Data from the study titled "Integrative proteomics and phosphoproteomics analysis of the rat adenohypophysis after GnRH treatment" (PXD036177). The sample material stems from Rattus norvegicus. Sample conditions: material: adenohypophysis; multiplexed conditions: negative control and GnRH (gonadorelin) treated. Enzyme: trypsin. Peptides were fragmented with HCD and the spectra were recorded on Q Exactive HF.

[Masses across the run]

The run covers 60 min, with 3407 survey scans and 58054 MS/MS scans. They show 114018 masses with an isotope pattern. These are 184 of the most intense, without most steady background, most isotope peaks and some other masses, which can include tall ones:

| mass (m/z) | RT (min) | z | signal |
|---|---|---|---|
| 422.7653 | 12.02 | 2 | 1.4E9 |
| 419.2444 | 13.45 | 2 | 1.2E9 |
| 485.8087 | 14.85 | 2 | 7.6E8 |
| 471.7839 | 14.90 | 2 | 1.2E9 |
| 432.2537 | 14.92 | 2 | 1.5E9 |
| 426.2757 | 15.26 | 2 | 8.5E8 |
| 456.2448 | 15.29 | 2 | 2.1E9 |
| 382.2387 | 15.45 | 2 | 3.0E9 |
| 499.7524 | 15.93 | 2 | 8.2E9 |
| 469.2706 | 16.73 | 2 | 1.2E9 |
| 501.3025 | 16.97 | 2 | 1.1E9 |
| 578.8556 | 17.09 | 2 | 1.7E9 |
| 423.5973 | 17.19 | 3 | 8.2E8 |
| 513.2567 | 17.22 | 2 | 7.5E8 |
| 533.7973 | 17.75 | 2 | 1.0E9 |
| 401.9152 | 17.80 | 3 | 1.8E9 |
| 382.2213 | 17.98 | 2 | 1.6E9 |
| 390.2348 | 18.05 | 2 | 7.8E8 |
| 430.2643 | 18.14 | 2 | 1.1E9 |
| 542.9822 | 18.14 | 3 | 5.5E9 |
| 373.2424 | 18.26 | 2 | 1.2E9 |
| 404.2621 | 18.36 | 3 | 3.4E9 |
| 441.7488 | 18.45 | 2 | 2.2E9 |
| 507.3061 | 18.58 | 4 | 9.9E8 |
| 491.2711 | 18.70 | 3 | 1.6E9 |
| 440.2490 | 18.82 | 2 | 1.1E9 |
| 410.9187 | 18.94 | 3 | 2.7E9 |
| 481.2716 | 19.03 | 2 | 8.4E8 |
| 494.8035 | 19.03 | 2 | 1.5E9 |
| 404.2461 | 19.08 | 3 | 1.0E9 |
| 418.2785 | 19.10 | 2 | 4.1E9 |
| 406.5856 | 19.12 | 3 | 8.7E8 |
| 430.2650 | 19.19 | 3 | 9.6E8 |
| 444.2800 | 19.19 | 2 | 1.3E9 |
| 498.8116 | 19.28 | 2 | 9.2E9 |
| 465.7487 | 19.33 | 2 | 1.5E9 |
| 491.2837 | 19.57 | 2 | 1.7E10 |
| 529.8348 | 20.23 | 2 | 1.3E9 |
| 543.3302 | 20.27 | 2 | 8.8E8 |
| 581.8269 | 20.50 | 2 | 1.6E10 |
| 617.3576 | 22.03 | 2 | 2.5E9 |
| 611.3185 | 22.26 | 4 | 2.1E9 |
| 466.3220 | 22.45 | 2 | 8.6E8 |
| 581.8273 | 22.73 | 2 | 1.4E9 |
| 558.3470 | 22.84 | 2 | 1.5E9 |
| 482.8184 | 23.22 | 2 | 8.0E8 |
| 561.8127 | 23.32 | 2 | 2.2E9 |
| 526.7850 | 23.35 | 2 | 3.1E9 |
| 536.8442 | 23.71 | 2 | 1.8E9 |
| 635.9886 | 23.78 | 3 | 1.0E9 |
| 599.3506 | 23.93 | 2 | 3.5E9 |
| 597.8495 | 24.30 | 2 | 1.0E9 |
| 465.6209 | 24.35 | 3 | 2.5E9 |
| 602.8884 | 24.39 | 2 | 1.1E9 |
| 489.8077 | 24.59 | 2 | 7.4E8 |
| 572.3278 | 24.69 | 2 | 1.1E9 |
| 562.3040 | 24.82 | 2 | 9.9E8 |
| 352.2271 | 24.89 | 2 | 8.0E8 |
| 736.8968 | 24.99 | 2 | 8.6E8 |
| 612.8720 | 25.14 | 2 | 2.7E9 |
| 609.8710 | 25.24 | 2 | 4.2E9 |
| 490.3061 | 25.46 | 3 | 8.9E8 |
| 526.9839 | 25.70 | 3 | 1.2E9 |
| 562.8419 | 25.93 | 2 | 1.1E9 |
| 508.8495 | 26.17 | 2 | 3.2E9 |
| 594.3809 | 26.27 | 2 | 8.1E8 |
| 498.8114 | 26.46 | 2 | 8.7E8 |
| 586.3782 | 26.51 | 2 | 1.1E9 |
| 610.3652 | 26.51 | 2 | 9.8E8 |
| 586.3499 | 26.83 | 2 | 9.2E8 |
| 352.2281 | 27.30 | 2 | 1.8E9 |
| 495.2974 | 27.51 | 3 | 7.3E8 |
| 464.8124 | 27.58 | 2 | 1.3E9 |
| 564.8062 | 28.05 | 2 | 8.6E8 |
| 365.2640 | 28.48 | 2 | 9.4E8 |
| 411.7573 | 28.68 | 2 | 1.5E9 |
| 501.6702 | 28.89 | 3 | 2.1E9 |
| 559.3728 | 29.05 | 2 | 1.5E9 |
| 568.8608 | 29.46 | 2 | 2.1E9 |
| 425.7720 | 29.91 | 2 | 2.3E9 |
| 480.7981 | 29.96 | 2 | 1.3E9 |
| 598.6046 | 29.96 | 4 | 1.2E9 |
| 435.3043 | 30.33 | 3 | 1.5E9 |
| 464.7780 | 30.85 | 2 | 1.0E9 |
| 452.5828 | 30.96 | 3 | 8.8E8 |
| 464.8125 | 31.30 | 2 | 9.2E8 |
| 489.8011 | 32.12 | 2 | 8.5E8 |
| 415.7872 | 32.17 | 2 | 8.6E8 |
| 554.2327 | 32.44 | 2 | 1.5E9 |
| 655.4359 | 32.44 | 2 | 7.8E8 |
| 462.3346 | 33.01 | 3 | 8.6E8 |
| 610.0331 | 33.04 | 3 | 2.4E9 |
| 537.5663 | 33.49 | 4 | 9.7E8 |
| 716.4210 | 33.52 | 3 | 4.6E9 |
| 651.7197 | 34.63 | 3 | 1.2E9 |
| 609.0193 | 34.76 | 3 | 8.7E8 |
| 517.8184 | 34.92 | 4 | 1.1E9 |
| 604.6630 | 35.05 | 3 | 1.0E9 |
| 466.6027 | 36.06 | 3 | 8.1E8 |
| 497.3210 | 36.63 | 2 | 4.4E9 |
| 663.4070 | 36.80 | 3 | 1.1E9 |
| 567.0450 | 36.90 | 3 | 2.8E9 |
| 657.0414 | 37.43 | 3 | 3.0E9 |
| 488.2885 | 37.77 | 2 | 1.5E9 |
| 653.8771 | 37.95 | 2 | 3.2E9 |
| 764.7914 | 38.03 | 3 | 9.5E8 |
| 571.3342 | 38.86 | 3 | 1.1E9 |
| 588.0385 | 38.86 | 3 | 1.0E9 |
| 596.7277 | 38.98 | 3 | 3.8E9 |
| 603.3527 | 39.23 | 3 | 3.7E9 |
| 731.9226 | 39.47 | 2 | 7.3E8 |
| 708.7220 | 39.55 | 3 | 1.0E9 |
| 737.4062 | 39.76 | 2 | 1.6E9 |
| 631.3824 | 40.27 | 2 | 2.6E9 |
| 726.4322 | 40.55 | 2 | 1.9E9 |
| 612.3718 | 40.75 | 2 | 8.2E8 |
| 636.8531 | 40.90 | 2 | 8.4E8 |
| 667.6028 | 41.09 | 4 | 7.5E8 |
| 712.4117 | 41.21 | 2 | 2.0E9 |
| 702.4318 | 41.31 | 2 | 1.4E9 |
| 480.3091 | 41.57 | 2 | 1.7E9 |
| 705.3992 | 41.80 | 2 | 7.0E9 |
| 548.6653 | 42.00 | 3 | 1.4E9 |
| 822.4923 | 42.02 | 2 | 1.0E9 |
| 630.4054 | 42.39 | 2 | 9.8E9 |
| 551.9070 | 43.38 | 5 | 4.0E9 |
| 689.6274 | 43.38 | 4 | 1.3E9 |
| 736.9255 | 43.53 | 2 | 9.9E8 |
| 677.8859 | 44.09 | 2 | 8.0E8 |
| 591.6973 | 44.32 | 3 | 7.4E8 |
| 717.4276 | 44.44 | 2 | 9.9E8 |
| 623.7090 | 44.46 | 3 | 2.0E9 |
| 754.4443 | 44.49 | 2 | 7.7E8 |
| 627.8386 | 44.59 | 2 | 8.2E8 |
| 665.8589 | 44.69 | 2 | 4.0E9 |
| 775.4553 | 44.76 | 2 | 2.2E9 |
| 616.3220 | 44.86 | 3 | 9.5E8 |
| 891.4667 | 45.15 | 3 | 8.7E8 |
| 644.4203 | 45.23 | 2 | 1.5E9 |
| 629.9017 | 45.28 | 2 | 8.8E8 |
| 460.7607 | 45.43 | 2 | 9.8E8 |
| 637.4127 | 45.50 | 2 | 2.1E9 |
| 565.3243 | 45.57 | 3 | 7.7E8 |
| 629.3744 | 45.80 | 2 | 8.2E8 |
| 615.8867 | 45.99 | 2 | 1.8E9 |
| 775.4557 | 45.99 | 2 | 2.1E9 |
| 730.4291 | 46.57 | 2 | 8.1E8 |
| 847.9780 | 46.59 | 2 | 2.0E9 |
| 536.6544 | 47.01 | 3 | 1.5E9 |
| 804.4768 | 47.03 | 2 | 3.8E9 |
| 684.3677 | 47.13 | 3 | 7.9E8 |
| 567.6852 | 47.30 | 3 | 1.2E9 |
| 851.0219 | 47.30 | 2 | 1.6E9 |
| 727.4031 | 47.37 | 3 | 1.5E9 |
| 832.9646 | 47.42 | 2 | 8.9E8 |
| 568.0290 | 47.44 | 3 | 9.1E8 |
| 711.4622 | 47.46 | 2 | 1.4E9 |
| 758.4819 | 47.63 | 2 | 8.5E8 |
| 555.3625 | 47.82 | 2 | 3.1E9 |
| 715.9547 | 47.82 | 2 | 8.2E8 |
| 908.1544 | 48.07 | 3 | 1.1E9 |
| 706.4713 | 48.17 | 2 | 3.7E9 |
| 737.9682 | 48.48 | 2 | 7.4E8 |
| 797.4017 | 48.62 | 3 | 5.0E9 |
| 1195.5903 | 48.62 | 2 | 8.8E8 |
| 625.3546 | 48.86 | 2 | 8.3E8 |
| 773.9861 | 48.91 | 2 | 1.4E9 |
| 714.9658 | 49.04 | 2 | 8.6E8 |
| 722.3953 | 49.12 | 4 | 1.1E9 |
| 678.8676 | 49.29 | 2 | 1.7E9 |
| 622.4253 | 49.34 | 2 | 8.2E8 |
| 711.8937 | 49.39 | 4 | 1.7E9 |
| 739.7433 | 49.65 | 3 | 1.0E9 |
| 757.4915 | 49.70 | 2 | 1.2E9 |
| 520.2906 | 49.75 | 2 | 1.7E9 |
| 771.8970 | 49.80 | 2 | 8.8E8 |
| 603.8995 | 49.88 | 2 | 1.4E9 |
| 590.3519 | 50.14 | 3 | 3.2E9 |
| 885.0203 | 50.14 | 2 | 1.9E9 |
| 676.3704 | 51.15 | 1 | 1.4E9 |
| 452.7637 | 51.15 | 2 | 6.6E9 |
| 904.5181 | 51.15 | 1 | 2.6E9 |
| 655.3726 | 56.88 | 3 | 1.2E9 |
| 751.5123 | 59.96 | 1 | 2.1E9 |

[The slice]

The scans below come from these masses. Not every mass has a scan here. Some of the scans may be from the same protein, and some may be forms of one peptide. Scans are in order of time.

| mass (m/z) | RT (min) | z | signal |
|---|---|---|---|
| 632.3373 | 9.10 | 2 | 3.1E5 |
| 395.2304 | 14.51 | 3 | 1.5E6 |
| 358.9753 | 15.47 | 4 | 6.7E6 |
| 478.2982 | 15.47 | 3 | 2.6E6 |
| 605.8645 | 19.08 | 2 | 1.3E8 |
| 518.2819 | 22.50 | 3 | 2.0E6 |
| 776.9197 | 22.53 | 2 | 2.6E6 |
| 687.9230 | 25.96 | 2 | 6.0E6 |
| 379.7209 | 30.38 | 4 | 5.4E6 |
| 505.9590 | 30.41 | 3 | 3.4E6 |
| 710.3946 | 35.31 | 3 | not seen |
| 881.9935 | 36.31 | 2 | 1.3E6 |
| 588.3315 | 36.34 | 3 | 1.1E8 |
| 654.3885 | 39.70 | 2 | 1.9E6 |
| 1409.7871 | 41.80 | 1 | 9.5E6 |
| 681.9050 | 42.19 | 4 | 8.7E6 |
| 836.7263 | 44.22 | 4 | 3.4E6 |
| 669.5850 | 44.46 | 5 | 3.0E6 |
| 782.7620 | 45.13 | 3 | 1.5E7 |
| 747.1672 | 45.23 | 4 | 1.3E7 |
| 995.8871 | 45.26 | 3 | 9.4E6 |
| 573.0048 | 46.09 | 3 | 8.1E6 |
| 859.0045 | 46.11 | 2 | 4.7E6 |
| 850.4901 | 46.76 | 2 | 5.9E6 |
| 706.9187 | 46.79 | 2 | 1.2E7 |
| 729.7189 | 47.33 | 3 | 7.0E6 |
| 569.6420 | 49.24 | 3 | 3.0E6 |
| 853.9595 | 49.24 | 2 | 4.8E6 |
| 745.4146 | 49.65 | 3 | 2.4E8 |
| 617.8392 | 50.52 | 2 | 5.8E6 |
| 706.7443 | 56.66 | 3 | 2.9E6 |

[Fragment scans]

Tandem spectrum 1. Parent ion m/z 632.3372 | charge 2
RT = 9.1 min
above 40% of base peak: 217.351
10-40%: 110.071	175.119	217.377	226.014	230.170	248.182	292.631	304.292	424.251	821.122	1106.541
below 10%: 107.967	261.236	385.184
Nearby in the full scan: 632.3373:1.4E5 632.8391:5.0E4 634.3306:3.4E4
Peaks accounted for: no ion series assigned
Top candidate: no confident match

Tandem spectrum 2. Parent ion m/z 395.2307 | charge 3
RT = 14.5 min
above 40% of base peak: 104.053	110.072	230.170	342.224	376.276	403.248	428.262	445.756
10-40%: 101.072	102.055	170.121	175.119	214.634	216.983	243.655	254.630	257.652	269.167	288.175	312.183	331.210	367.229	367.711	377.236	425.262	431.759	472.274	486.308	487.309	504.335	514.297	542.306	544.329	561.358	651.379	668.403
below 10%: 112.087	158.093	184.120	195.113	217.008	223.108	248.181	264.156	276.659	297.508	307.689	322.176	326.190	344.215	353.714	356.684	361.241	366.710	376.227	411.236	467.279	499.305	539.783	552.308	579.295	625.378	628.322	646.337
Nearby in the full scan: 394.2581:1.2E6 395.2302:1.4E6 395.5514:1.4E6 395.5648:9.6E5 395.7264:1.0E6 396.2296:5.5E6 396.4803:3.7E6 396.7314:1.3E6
Peaks accounted for:
mz,ion
175.119,y1
312.183,y2
425.262,y3
625.378,y5
344.215,b1
472.274,b2
646.337,b4
158.093,y1-17
628.322,b4-18
101.072,Imm-Q
110.072,Imm-H
112.087,Imm-R-17
230.170,cleaved tag
Top candidate: (tmt)-NQSSLLHR, very likely, 90%
From: Chromodomain helicase DNA binding protein 1-like (Chd1l, A0A8I5ZYW5)

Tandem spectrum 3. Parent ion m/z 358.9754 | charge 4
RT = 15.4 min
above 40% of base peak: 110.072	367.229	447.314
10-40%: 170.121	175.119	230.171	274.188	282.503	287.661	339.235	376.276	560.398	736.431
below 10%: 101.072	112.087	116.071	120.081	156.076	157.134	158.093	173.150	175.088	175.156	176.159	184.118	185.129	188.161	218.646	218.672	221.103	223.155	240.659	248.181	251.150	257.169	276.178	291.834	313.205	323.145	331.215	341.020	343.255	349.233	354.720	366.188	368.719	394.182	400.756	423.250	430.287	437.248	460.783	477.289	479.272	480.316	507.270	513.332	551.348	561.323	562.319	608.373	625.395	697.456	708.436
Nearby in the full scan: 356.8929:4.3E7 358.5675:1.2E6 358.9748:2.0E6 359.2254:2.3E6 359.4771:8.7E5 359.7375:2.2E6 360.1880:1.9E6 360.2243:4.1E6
Peaks accounted for:
mz,ion
376.276,y1
447.314,y2
560.398,y3
697.456,y4
349.233,y4(2+)
477.289,y7(2+)
367.229,b1
184.118,b1(2+)
480.316,b2
240.659,b2(2+)
551.348,b3
276.178,b3(2+)
608.373,b4
736.431,b5
368.719,b5(2+)
437.248,b6(2+)
291.834,b6(3+)
430.287,y2-17
339.235,a1
708.436,a5
354.720,parent-17(4+)
157.134,int(LA-28)
185.129,int(LA)
223.155,int(HL-28)
251.150,int(HL)
323.145,int(GQH)
394.182,int(AGQH)
101.072,Imm-Q
110.072,Imm-H
230.171,cleaved tag
Top candidate: (tmt)-HLAGQHLAK(tmt), near certain, 99%
From: Torsin-2A (Tor2a, Q6AYR4)

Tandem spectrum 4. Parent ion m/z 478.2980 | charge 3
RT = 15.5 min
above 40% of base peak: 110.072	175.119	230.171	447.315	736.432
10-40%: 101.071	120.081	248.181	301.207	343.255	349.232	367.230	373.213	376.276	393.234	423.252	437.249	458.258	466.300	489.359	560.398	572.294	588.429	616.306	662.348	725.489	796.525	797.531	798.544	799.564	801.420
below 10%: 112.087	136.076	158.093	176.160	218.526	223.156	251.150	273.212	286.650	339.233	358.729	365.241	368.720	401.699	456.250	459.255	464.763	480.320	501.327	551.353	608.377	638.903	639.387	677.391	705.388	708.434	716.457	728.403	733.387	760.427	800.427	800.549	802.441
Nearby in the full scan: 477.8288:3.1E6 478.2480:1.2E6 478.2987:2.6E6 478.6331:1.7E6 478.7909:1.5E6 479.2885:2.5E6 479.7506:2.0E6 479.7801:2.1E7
Same neutral mass as scan 3, in a different charge state and at about the same time. Recurring here: scan 3's b4, b5, b5(2+), b6(2+), y1, y2, y3 and y4(2+).
Peaks accounted for:
mz,ion
376.276,y1
447.315,y2
560.398,y3
349.232,y4(2+)
367.230,b1
551.353,b3
608.377,b4
736.432,b5
368.720,b5(2+)
437.249,b6(2+)
339.233,a1
708.434,a5
101.071,Imm-Q
110.072,Imm-H
230.171,cleaved tag
Top candidate: (tmt)-HLAGQHLAK(tmt), near certain, 99%
From: Torsin-2A (Tor2a, Q6AYR4)

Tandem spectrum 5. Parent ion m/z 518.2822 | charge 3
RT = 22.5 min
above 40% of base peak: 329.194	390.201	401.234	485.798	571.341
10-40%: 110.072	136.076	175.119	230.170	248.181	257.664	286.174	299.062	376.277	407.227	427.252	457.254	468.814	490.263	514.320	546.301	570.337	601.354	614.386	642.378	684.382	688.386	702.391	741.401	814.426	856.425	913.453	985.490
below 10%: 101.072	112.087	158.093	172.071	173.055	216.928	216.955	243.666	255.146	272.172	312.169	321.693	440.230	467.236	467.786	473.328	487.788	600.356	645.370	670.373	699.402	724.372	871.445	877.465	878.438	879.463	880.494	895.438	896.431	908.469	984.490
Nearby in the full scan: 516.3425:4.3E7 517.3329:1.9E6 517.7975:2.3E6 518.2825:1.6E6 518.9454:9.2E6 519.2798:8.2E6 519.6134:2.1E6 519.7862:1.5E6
Peaks accounted for:
mz,ion
175.119,y1
546.301,y5
645.370,y6
702.391,y7
601.354,b4
688.386,b5
908.469,b7
158.093,y1-17
684.382,y7-18
670.373,b5-18
101.072,Imm-Q
112.087,Imm-R-17
136.076,Imm-Y
230.170,cleaved tag
Top candidate: (tmt)-SVGQSYGVGQSVR, very likely, 90%
From: Activity-dependent neuroprotector homeobox protein (Adnp, Q9JKL8)

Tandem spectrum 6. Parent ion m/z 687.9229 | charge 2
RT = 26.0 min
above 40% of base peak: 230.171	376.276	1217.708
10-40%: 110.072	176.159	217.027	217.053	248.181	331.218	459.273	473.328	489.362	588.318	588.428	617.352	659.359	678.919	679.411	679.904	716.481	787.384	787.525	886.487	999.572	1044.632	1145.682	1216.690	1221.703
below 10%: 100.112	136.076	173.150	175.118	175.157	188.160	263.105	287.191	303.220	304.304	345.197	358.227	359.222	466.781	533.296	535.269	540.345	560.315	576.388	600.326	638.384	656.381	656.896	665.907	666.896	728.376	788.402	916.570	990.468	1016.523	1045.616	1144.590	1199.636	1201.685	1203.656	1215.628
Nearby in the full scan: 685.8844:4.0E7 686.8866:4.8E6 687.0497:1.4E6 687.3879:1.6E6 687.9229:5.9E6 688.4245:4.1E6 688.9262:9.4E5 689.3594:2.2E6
Peaks accounted for:
mz,ion
376.276,y1
489.362,y2
588.428,y3
716.481,y4
787.525,y5
916.570,y6
1044.632,y7
331.218,b1
459.273,b2
588.318,b3
659.359,b4
886.487,b6
999.572,b7
303.220,a1
678.919,parent-18(2+)
679.411,parent-17(2+)
230.171,cleaved tag
Top candidate: (tmt)-TQEAQVLK(tmt), near certain, 99%
From: Stathmin-3 (Stmn3, Q9JHU6)

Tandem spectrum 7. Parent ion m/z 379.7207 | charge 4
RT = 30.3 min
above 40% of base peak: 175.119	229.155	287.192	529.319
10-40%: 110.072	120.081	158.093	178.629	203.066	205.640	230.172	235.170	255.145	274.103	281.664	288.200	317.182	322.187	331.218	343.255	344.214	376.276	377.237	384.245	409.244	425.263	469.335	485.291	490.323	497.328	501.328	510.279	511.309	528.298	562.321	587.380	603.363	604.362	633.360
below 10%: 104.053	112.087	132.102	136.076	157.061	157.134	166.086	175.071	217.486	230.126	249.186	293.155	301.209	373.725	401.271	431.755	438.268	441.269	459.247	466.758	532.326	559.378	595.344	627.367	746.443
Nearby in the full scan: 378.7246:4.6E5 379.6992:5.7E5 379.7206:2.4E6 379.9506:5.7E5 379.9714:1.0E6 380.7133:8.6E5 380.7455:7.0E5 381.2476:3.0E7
Peaks accounted for:
mz,ion
175.119,y1
288.200,y2
425.263,y3
562.321,y4
281.664,y4(2+)
633.360,y5
317.182,y5(2+)
746.443,y6
373.725,y6(2+)
409.244,y7(2+)
466.758,y8(2+)
287.192,b1
384.245,b2
497.328,b3
158.093,y1-17
469.335,a3
175.071,int(SD-28)
203.066,int(SD)
274.103,int(SDA)
322.187,int(LAH)
459.247,int(LAHH)
110.072,Imm-H
112.087,Imm-R-17
230.172,cleaved tag
Top candidate: (tmt)-GPISDALAHHLR, near certain, 99%
From: Activity-dependent neuroprotector homeobox protein (Adnp, Q9JKL8)

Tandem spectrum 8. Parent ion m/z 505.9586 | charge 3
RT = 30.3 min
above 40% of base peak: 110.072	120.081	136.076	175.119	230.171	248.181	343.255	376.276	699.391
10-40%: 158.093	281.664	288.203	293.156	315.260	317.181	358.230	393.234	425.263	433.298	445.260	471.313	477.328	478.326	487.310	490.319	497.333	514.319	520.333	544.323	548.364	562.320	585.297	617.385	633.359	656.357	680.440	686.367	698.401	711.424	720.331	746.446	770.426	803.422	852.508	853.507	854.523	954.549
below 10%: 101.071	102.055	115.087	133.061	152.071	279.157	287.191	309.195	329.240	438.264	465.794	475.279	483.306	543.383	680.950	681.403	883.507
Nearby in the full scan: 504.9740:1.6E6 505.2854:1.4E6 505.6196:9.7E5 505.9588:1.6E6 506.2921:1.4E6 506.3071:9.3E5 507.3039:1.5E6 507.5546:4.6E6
The same neutral mass as scan 7, at another charge and at about the same time. Recurring here: that scan's y1, y2, y3, y4, y4(2+), y5, y5(2+) and y6.
Peaks accounted for:
mz,ion
175.119,y1
288.203,y2
425.263,y3
562.320,y4
281.664,y4(2+)
633.359,y5
317.181,y5(2+)
746.446,y6
287.191,b1
497.333,b3
699.391,b5
770.426,b6
883.507,b7
954.549,b8
158.093,y1-17
110.072,Imm-H
230.171,cleaved tag
Top candidate: (tmt)-GPISDALAHHLR, near certain, 99%
From: Activity-dependent neuroprotector homeobox protein (Adnp, Q9JKL8)

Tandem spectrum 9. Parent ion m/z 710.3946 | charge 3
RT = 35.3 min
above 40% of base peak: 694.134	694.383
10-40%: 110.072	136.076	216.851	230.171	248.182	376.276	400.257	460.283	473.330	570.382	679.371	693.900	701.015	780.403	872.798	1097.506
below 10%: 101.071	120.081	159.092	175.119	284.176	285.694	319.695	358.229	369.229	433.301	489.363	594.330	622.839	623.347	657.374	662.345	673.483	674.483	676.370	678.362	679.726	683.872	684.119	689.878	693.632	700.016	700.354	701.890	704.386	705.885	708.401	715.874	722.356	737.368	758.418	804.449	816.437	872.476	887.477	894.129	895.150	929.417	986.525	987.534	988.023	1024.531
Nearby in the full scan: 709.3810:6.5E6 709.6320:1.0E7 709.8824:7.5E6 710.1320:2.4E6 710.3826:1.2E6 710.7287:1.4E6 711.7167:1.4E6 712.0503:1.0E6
Peaks accounted for:
mz,ion
376.276,y1
473.330,y2
570.382,y3
285.694,y3(2+)
400.257,b3(2+)
594.330,b6(2+)
622.839,b7(2+)
715.874,b8(2+)
780.403,b9(2+)
704.386,parent-18(3+)
101.071,Imm-Q
159.092,Imm-W
230.171,cleaved tag
Top candidate: (tmt)-K(tmt)PDQMEGWEPPK(tmt), near certain, 99%
From: Testis development-related protein (Tdrp, Q498E2)

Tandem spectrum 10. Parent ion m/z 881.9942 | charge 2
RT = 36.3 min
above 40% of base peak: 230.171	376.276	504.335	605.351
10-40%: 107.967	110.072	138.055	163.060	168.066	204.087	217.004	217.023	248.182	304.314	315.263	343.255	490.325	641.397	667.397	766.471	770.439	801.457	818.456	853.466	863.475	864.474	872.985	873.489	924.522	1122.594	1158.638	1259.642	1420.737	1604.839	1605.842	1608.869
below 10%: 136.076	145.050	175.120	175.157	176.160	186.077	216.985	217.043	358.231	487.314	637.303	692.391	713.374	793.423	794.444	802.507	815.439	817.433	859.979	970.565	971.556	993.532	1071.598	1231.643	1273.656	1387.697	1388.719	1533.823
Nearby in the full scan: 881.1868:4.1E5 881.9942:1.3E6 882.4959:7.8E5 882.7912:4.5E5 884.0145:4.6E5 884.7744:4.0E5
Peaks accounted for:
mz,ion
376.276,y1
504.335,y2
641.397,y3
770.439,y4
970.565,y6
1071.598,y7
1158.638,y8
1273.656,y9
1420.737,y10
343.255,b1
490.325,b2
605.351,b3
692.391,b4
793.423,b5
993.532,b7
1122.594,b8
1259.642,b9
1387.697,b10
487.314,y2-17
315.263,a1
872.985,parent-18(2+)
873.489,parent-17(2+)
110.072,Imm-H
230.171,cleaved tag
Top candidate: (tmt)-LFDSTSLEHQK(tmt), near certain, 99%
From: Eukaryotic translation initiation factor 3 subunit I (Eif3i, B0BNA7)

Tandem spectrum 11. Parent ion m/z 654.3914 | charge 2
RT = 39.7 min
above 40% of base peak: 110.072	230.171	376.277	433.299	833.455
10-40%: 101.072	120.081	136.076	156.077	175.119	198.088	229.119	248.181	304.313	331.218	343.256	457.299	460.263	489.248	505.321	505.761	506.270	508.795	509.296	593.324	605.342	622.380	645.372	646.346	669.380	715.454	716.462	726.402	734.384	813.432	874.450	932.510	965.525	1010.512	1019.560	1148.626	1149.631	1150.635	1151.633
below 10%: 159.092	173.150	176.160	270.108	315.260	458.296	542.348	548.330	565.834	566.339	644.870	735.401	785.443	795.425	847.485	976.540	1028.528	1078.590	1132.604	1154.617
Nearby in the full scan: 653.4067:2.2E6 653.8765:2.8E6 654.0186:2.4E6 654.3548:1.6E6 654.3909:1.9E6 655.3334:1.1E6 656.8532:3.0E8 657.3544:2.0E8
Peaks accounted for:
mz,ion
376.277,y1
505.321,y2
965.525,y6
343.256,b1
932.510,b6
785.443,b5-18
315.260,a1
230.171,cleaved tag
Top candidate: (tmt)-LLM(ox)AEEK(tmt), long shot, 25%; (tmt)-LAPEYEK(tmt), long shot, 15%; (tmt)-LSMEIEK(tmt), long shot, 15%
More than one sequence is compatible with the scan.
From: Coiled-coil domain-containing protein 50 (Ccdc50, Q810U0), if the peptide is right
Probably co-isolated: (tmt)-INPDGSQSVVEVPYAR, 3+, precursor 654.02. Ions: y1 175.119, b2 457.299, y5 605.342, b4 669.380, b5 726.402, y6 734.384, b6 813.432, y7 833.455, y9 1019.560, b8 1028.528

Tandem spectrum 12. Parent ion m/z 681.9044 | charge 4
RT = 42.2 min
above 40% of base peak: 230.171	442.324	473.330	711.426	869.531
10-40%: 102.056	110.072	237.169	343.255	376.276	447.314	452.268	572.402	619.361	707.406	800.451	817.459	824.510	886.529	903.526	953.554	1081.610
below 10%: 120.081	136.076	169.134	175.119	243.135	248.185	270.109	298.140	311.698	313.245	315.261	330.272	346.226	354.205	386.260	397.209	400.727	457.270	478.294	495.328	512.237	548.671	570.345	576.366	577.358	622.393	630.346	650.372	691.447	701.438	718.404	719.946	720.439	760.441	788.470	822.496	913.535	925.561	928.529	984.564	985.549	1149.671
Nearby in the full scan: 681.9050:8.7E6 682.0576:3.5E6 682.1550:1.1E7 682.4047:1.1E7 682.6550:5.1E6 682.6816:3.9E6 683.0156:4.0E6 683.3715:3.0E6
Peaks accounted for:
mz,ion
376.276,y1
473.330,y2
237.169,y2(2+)
572.402,y3
701.438,y4
869.531,y6
984.564,y7
1081.610,y8
719.946,y9(2+)
788.470,y10(2+)
886.529,y12(2+)
343.255,b1
442.324,b2
711.426,b5
824.510,b6
953.554,b7
1149.671,b9
822.496,b11(2+)
548.671,b11(3+)
928.529,b13(2+)
619.361,b13(3+)
718.404,b16(3+)
315.261,a1
925.561,a7
243.135,int(LE)
270.109,int(PGD)
298.140,int(PAE)
397.209,int(PAEV)
495.328,int(HK(tmt))
512.237,int(PGDLE)
570.345,int(K(tmt)PD)
691.447,int(PVHK(tmt))
707.406,int(HK(tmt)PD)
903.526,int(PVHK(tmt)PD)
102.056,Imm-E
110.072,Imm-H
230.171,cleaved tag
Top candidate: (tmt)-LVPGDLEPVHK(tmt)PDPAEVPK(tmt), near certain, 99%
From: Solute carrier family 38 member 10 (Slc38a10, E9PT23)

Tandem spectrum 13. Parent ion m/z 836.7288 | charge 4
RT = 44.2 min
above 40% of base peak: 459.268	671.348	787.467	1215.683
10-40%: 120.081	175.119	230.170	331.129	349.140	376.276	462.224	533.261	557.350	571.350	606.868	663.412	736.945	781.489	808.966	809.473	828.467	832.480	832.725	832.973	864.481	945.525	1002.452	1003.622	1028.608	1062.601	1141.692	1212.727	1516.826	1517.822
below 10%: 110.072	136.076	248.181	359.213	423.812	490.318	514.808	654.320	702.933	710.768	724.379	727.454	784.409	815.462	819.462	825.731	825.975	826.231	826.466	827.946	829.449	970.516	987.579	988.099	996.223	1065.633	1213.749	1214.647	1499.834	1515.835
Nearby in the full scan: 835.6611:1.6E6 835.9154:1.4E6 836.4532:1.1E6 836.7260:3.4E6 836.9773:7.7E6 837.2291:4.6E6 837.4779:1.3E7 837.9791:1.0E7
Peaks accounted for:
mz,ion
376.276,y1
423.812,y3(2+)
702.933,y8(2+)
808.966,y10(2+)
987.579,y11(2+)
1065.633,y13(2+)
710.768,y13(3+)
781.489,y15(3+)
359.213,b1
724.379,b4
1002.452,b6
864.481,b11(2+)
970.516,b13(2+)
1028.608,y12-17(2+)
832.480,parent-17(4+)
136.076,Imm-Y
230.170,cleaved tag
809.473,y10(2+) M+1
832.725,parent-17(4+) M+1
832.973,parent-17(4+) M+2
Top candidate: (tmt)-ETTYYDVLGVK(tmt)PN(deam)ATQEELK(tmt)K(tmt), likely, 75%
From: DnaJ homolog subfamily A member 1 (Dnaja1, P63036), if the peptide is right

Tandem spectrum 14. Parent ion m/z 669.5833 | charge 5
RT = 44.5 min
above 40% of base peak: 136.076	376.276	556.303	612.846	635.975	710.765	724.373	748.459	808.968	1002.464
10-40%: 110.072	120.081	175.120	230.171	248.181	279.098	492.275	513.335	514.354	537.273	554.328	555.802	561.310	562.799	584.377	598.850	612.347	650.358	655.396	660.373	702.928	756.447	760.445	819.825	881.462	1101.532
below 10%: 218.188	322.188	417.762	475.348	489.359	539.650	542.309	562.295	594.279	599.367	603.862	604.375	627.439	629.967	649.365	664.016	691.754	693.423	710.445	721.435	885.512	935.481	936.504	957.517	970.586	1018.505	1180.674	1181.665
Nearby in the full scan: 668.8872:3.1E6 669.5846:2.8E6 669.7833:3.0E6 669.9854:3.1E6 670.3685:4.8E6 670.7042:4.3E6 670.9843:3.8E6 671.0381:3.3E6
Peaks accounted for:
mz,ion
376.276,y1
702.928,y8(2+)
760.445,y9(2+)
808.968,y10(2+)
539.650,y10(3+)
691.754,y12(3+)
710.765,y13(3+)
748.459,y14(3+)
819.825,y16(3+)
561.310,b3
724.373,b4
1002.464,b6
1101.532,b7
514.354,int(GVK(tmt))
627.439,int(LGVK(tmt))
136.076,Imm-Y
230.171,cleaved tag
Top candidate: (tmt)-ETTYYDVLGVK(tmt)PN(deam)ATQEELK(tmt)K(tmt), very likely, 95%
From: DnaJ homolog subfamily A member 1 (Dnaja1, P63036)

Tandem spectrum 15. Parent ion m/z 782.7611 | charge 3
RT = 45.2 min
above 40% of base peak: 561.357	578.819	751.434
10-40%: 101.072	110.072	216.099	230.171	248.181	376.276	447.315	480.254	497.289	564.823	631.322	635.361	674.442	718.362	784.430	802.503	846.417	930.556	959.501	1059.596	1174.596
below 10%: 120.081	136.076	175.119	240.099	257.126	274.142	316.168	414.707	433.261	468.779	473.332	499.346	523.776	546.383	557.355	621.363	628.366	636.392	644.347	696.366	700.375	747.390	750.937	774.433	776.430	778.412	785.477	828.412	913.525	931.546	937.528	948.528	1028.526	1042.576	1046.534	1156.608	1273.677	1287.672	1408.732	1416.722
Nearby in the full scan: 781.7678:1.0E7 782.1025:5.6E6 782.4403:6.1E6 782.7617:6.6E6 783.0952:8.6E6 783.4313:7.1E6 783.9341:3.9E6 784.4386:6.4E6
Peaks accounted for:
mz,ion
376.276,y1
447.315,y2
561.357,y3
674.442,y4
802.503,y5
930.556,y6
1059.596,y7
750.937,y11(2+)
937.528,y15(2+)
631.322,b4
718.362,b5
846.417,b6
959.501,b7
1046.534,b8
1174.596,b9
1287.672,b10
1416.722,b11
785.477,y5-17
913.525,y6-17
1042.576,y7-17
828.412,b6-18
1028.526,b8-18
101.072,Imm-Q
230.171,cleaved tag
Top candidate: (tmt)-ENSASQISQLEQQLNAK(tmt), near certain, 99%
From: Homeobox protein cut-like 1 (Cux1, P53565)

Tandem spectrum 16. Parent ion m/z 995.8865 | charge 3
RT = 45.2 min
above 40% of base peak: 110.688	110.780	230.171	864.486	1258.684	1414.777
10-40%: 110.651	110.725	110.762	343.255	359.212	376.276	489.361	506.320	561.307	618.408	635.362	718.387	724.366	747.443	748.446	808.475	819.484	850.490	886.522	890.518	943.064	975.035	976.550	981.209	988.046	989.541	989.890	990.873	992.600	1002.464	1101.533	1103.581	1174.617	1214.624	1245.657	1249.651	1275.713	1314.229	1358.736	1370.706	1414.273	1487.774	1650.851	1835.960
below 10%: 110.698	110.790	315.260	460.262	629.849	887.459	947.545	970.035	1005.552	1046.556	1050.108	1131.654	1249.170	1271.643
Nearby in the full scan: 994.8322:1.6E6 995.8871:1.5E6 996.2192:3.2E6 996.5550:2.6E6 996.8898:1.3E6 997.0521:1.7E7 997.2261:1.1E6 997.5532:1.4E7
Against scan 14, the neutral mass is about 358.24 Da lighter. Shared peaks include scan 14's b3, b4, b6, b7 and y1. Moved by the same mass, divided by the ion's charge: that scan's y10(2+) to 629.849 (y9(2+) here).
Peaks accounted for:
mz,ion
376.276,y1
489.361,y2
618.408,y3
747.443,y4
976.550,y6
1258.684,y9
629.849,y9(2+)
808.475,y10(2+)
886.522,y12(2+)
943.064,y13(2+)
992.600,y14(2+)
1050.108,y15(2+)
1131.654,y16(2+)
1314.229,y19(2+)
359.212,b1
460.262,b2
561.307,b3
724.366,b4
1002.464,b6
1101.533,b7
1214.624,b8
1271.643,b9
1370.706,b10
864.486,b11(2+)
970.035,b13(2+)
1005.552,b14(2+)
989.890,parent-18(3+)
230.171,cleaved tag
Top candidate: (tmt)-ETTYYDVLGVK(tmt)PNATQEELK(tmt), near certain, 99%
From: DnaJ homolog subfamily A member 1 (Dnaja1, P63036)

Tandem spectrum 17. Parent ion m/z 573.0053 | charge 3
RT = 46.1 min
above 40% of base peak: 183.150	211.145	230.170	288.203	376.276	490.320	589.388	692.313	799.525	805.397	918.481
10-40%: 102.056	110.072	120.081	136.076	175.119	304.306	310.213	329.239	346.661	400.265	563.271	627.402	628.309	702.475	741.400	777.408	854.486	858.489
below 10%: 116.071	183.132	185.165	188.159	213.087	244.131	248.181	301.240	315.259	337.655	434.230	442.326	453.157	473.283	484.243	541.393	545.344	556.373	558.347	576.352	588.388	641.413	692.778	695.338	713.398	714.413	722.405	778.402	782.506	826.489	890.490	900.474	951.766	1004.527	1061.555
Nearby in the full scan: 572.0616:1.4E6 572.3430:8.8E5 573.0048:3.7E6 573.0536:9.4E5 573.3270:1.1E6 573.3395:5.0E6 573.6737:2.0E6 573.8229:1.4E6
Peaks accounted for:
mz,ion
376.276,y1
490.320,y2
589.388,y3
702.475,y4
799.525,y5
400.265,y5(2+)
434.230,b2
563.271,b3
692.313,b4
805.397,b5
918.481,b6
782.506,y5-17
741.400,b5-64
854.486,b6-64
900.474,b6-18
777.408,a5
890.490,a6
183.150,int(IP-28)
211.145,int(IP)
310.213,int(PLV)
102.056,Imm-E
230.170,cleaved tag
Top candidate: (tmt)-GM(ox)EELIPLVNK(tmt), near certain, 99%
From: Dynamin-2 (Dnm2, P39052)

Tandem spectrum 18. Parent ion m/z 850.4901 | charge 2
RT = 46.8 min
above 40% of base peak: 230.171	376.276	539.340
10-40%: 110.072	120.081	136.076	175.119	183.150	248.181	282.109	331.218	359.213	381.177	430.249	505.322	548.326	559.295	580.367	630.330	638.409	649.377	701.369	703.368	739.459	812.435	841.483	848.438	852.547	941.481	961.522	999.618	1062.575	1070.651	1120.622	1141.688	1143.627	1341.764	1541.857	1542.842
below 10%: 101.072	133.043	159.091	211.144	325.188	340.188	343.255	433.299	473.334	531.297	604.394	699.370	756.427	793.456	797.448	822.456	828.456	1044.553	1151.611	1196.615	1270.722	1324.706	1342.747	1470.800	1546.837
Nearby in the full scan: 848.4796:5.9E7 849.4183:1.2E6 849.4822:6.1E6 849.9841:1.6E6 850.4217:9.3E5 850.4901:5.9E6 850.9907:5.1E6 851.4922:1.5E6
Peaks accounted for:
mz,ion
376.276,y1
539.340,y2
638.409,y3
739.459,y4
852.547,y5
999.618,y6
1070.651,y7
1141.688,y8
1270.722,y9
1341.764,y10
359.213,b1
430.249,b2
559.295,b3
630.330,b4
701.369,b5
848.438,b6
961.522,b7
1062.575,b8
1324.706,b10
1044.553,b8-18
1143.627,b9-18
331.218,a1
531.297,a3
841.483,parent-18(2+)
120.081,Imm-F
136.076,Imm-Y
230.171,cleaved tag
Top candidate: (tmt)-EAEAAFLTVYK(tmt), near certain, 99%
From: Homeobox protein cut-like 1 (Cux1, P53565)

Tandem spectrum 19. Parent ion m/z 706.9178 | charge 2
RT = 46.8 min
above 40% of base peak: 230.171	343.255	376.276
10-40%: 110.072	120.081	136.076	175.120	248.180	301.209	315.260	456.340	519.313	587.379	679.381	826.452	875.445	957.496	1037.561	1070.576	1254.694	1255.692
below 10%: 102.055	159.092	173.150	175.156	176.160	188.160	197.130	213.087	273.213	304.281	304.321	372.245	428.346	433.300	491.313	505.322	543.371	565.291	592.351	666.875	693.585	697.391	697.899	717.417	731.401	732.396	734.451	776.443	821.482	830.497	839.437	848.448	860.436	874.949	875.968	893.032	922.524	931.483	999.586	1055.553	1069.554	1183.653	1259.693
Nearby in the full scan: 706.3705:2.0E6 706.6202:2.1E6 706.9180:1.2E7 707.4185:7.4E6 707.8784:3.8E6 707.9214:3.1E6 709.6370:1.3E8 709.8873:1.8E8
Peaks accounted for:
mz,ion
376.276,y1
592.351,y3
679.381,y4
826.452,y5
957.496,y6
1070.576,y7
343.255,b1
456.340,b2
587.379,b3
734.451,b4
821.482,b5
922.524,b6
1037.561,b7
315.260,a1
428.346,a2
120.081,Imm-F
230.171,cleaved tag
Top candidate: (tmt)-IIMFSTDK(tmt), near certain, 99%
From: Eukaryotic translation initiation factor 3 subunit I (Eif3i, B0BNA7)

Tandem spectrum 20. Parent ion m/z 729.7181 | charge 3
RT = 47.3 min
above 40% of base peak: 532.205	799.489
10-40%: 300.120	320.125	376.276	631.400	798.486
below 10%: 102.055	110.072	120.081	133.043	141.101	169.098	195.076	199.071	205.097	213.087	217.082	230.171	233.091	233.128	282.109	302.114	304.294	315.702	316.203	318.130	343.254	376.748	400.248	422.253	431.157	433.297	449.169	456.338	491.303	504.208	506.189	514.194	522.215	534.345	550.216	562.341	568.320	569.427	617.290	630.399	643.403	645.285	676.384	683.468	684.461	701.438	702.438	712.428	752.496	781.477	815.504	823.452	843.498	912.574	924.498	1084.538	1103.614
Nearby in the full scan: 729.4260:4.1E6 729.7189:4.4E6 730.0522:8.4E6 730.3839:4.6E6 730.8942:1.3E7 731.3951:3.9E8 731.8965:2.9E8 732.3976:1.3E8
Peaks accounted for:
mz,ion
376.276,y1
491.303,y2
562.341,y3
676.384,y4
823.452,y5
924.498,y6
1084.538,y7
343.254,b1
456.338,b2
569.427,b3
683.468,b4
843.498,b5
1103.614,b7
815.504,a5
120.081,Imm-F
133.043,Imm-C(cam)
230.171,cleaved tag
Top candidate: (tmt)-ILLNC(cam)PYC(cam)TFNADK(tmt), very likely, 90%
From: Activity-dependent neuroprotector homeobox protein (Adnp, Q9JKL8)

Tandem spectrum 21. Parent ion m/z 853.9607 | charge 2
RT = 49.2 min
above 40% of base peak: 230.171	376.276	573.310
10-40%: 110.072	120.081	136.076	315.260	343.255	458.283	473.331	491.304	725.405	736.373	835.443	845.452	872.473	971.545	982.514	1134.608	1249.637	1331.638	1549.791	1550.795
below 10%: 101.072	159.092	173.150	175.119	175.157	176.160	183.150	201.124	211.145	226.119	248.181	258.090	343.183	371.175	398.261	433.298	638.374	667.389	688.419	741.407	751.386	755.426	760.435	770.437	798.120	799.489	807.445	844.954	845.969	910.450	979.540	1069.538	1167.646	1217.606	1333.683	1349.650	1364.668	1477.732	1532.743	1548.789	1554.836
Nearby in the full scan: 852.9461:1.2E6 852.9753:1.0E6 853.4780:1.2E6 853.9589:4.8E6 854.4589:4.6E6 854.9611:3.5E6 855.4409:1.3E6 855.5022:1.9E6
Peaks accounted for:
mz,ion
376.276,y1
491.304,y2
638.374,y3
725.405,y4
872.473,y5
971.545,y6
1134.608,y7
1249.637,y8
1364.668,y9
343.255,b1
458.283,b2
573.310,b3
736.373,b4
835.443,b5
982.514,b6
1069.538,b7
1331.638,b9
315.260,a1
807.445,a5
844.954,parent-18(2+)
845.452,parent-17(2+)
120.081,Imm-F
136.076,Imm-Y
230.171,cleaved tag
Top candidate: (tmt)-LN(deam)DYVFSFDK(tmt), near certain, 99%
From: Arginine--tRNA ligase, cytoplasmic (Rars1, P40329)

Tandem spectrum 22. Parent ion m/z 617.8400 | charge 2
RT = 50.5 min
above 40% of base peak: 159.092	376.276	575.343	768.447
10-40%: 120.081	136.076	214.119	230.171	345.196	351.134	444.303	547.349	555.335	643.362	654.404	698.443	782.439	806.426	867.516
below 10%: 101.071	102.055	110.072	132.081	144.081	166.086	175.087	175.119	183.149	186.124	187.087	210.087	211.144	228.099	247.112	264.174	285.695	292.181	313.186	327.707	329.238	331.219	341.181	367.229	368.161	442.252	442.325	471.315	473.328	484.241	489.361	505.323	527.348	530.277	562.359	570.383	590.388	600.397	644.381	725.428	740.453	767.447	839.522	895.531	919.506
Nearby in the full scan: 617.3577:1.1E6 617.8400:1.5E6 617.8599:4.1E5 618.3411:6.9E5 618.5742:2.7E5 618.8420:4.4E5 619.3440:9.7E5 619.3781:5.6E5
Peaks accounted for:
mz,ion
368.161,y2
345.196,b1
442.252,b2
555.335,b3
654.404,b4
768.447,b5
867.516,b6
740.453,a5
839.522,a6
313.186,int(VNV)
136.076,Imm-Y
159.092,Imm-W
230.171,cleaved tag
Top candidate: (tmt)-DPIVNVWY, near certain, 98%
From: Eukaryotic translation initiation factor 3 subunit I (Eif3i, B0BNA7)

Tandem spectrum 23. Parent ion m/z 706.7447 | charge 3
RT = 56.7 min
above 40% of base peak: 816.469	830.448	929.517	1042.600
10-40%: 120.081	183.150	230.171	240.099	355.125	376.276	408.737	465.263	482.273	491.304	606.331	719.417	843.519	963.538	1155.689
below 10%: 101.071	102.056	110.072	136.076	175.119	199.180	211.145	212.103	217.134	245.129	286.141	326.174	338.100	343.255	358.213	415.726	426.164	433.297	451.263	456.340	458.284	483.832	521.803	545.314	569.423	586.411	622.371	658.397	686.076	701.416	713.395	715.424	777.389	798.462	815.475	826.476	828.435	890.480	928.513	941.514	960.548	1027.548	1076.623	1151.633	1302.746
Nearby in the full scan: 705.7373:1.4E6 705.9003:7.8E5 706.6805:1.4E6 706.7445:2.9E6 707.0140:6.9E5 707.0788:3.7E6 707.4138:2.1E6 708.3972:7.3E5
Peaks accounted for:
mz,ion
376.276,y1
491.304,y2
606.331,y3
719.417,y4
816.469,y5
408.737,y5(2+)
963.538,y6
482.273,y6(2+)
1076.623,y7
458.284,b2
545.314,b3
658.397,b4
715.424,b5
830.448,b6
929.517,b7
1042.600,b8
1155.689,b9
1302.746,b10
798.462,y5-18
183.150,int(PI-28)
211.145,int(PI)
217.134,int(FP-28)
245.129,int(FP)
286.141,int(LGD)
326.174,int(PID)
358.213,int(LFP)
120.081,Imm-F
230.171,cleaved tag
Top candidate: (tmt)-DLSLGDVLLFPIDDK(tmt), near certain, 98%
From: Chromodomain helicase DNA binding protein 1-like (Chd1l, A0A8I5ZYW5)

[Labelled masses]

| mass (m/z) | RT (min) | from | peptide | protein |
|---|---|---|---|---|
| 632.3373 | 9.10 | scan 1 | unknown | - |
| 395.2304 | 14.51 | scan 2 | (tmt)-NQSSLLHR | Chd1l |
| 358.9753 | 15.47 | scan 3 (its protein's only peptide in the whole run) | (tmt)-HLAGQHLAK(tmt) | Tor2a (rests on one peptide) |
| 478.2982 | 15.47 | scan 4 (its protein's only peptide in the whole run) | (tmt)-HLAGQHLAK(tmt) | Tor2a (rests on one peptide) |
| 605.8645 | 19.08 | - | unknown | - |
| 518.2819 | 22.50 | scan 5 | (tmt)-SVGQSYGVGQSVR | Adnp |
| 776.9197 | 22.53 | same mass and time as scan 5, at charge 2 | (tmt)-SVGQSYGVGQSVR | Adnp |
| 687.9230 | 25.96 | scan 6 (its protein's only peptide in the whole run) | (tmt)-TQEAQVLK(tmt) | Stmn3 (rests on one peptide) |
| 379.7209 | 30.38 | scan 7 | (tmt)-GPISDALAHHLR | Adnp |
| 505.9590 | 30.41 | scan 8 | (tmt)-GPISDALAHHLR | Adnp |
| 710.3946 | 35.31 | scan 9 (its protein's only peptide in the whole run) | (tmt)-K(tmt)PDQMEGWEPPK(tmt) | Tdrp (rests on one peptide) |
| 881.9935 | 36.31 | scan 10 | (tmt)-LFDSTSLEHQK(tmt) | Eif3i |
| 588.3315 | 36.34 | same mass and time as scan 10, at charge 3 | (tmt)-LFDSTSLEHQK(tmt) | Eif3i |
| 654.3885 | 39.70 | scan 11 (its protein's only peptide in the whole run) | (tmt)-LLM(ox)AEEK(tmt) (only a guess) | Ccdc50, if the peptide is right (rests on one peptide) |
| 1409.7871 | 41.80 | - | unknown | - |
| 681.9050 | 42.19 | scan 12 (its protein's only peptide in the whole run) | (tmt)-LVPGDLEPVHK(tmt)PDPAEVPK(tmt) | Slc38a10 (rests on one peptide) |
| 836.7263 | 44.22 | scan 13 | (tmt)-ETTYYDVLGVK(tmt)PN(deam)ATQEELK(tmt)K(tmt) (uncertain) | Dnaja1, if the peptide is right |
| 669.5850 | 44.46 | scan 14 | (tmt)-ETTYYDVLGVK(tmt)PN(deam)ATQEELK(tmt)K(tmt) | Dnaja1 |
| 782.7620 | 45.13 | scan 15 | (tmt)-ENSASQISQLEQQLNAK(tmt) | Cux1 |
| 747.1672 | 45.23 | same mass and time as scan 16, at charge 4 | (tmt)-ETTYYDVLGVK(tmt)PNATQEELK(tmt) | Dnaja1 |
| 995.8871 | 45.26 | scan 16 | (tmt)-ETTYYDVLGVK(tmt)PNATQEELK(tmt) | Dnaja1 |
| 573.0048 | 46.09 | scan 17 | (tmt)-GM(ox)EELIPLVNK(tmt) | Dnm2 |
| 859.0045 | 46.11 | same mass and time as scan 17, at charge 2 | (tmt)-GM(ox)EELIPLVNK(tmt) | Dnm2 |
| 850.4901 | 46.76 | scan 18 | (tmt)-EAEAAFLTVYK(tmt) | Cux1 |
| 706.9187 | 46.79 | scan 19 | (tmt)-IIMFSTDK(tmt) | Eif3i |
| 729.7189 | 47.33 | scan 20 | (tmt)-ILLNC(cam)PYC(cam)TFNADK(tmt) | Adnp |
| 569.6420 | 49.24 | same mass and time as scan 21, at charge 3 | (tmt)-LN(deam)DYVFSFDK(tmt) | Rars1 |
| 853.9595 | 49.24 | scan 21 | (tmt)-LN(deam)DYVFSFDK(tmt) | Rars1 |
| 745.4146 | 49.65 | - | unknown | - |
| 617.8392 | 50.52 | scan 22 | (tmt)-DPIVNVWY | Eif3i |
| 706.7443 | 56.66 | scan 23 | (tmt)-DLSLGDVLLFPIDDK(tmt) | Chd1l |

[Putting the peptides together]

- Scans 2 and 23: 2 peptides of Chromodomain helicase DNA binding protein 1-like (Chd1l, A0A8I5ZYW5). These scans cover residues 206-213 and 803-817 of its 926 residues.
- Scans 5, 7, 8 and 20: 3 peptides of Activity-dependent neuroprotector homeobox protein (Adnp, Q9JKL8). These scans cover residues 105-118, 336-348 and 633-644 of its 1103 residues.
- Scans 10, 19 and 22: 3 peptides of Eukaryotic translation initiation factor 3 subunit I (Eif3i, B0BNA7). These scans cover residues 31-38, 107-114 and 214-224 of its 325 residues.
- Scans 14 and 16: 2 peptides of DnaJ homolog subfamily A member 1 (Dnaja1, P63036). These scans cover residues 4-24 of its 397 residues. Scan 13 may belong here too.
- Scans 15 and 18: 2 peptides of Homeobox protein cut-like 1 (Cux1, P53565). These scans cover residues 84-94 and 327-343 of its 1504 residues.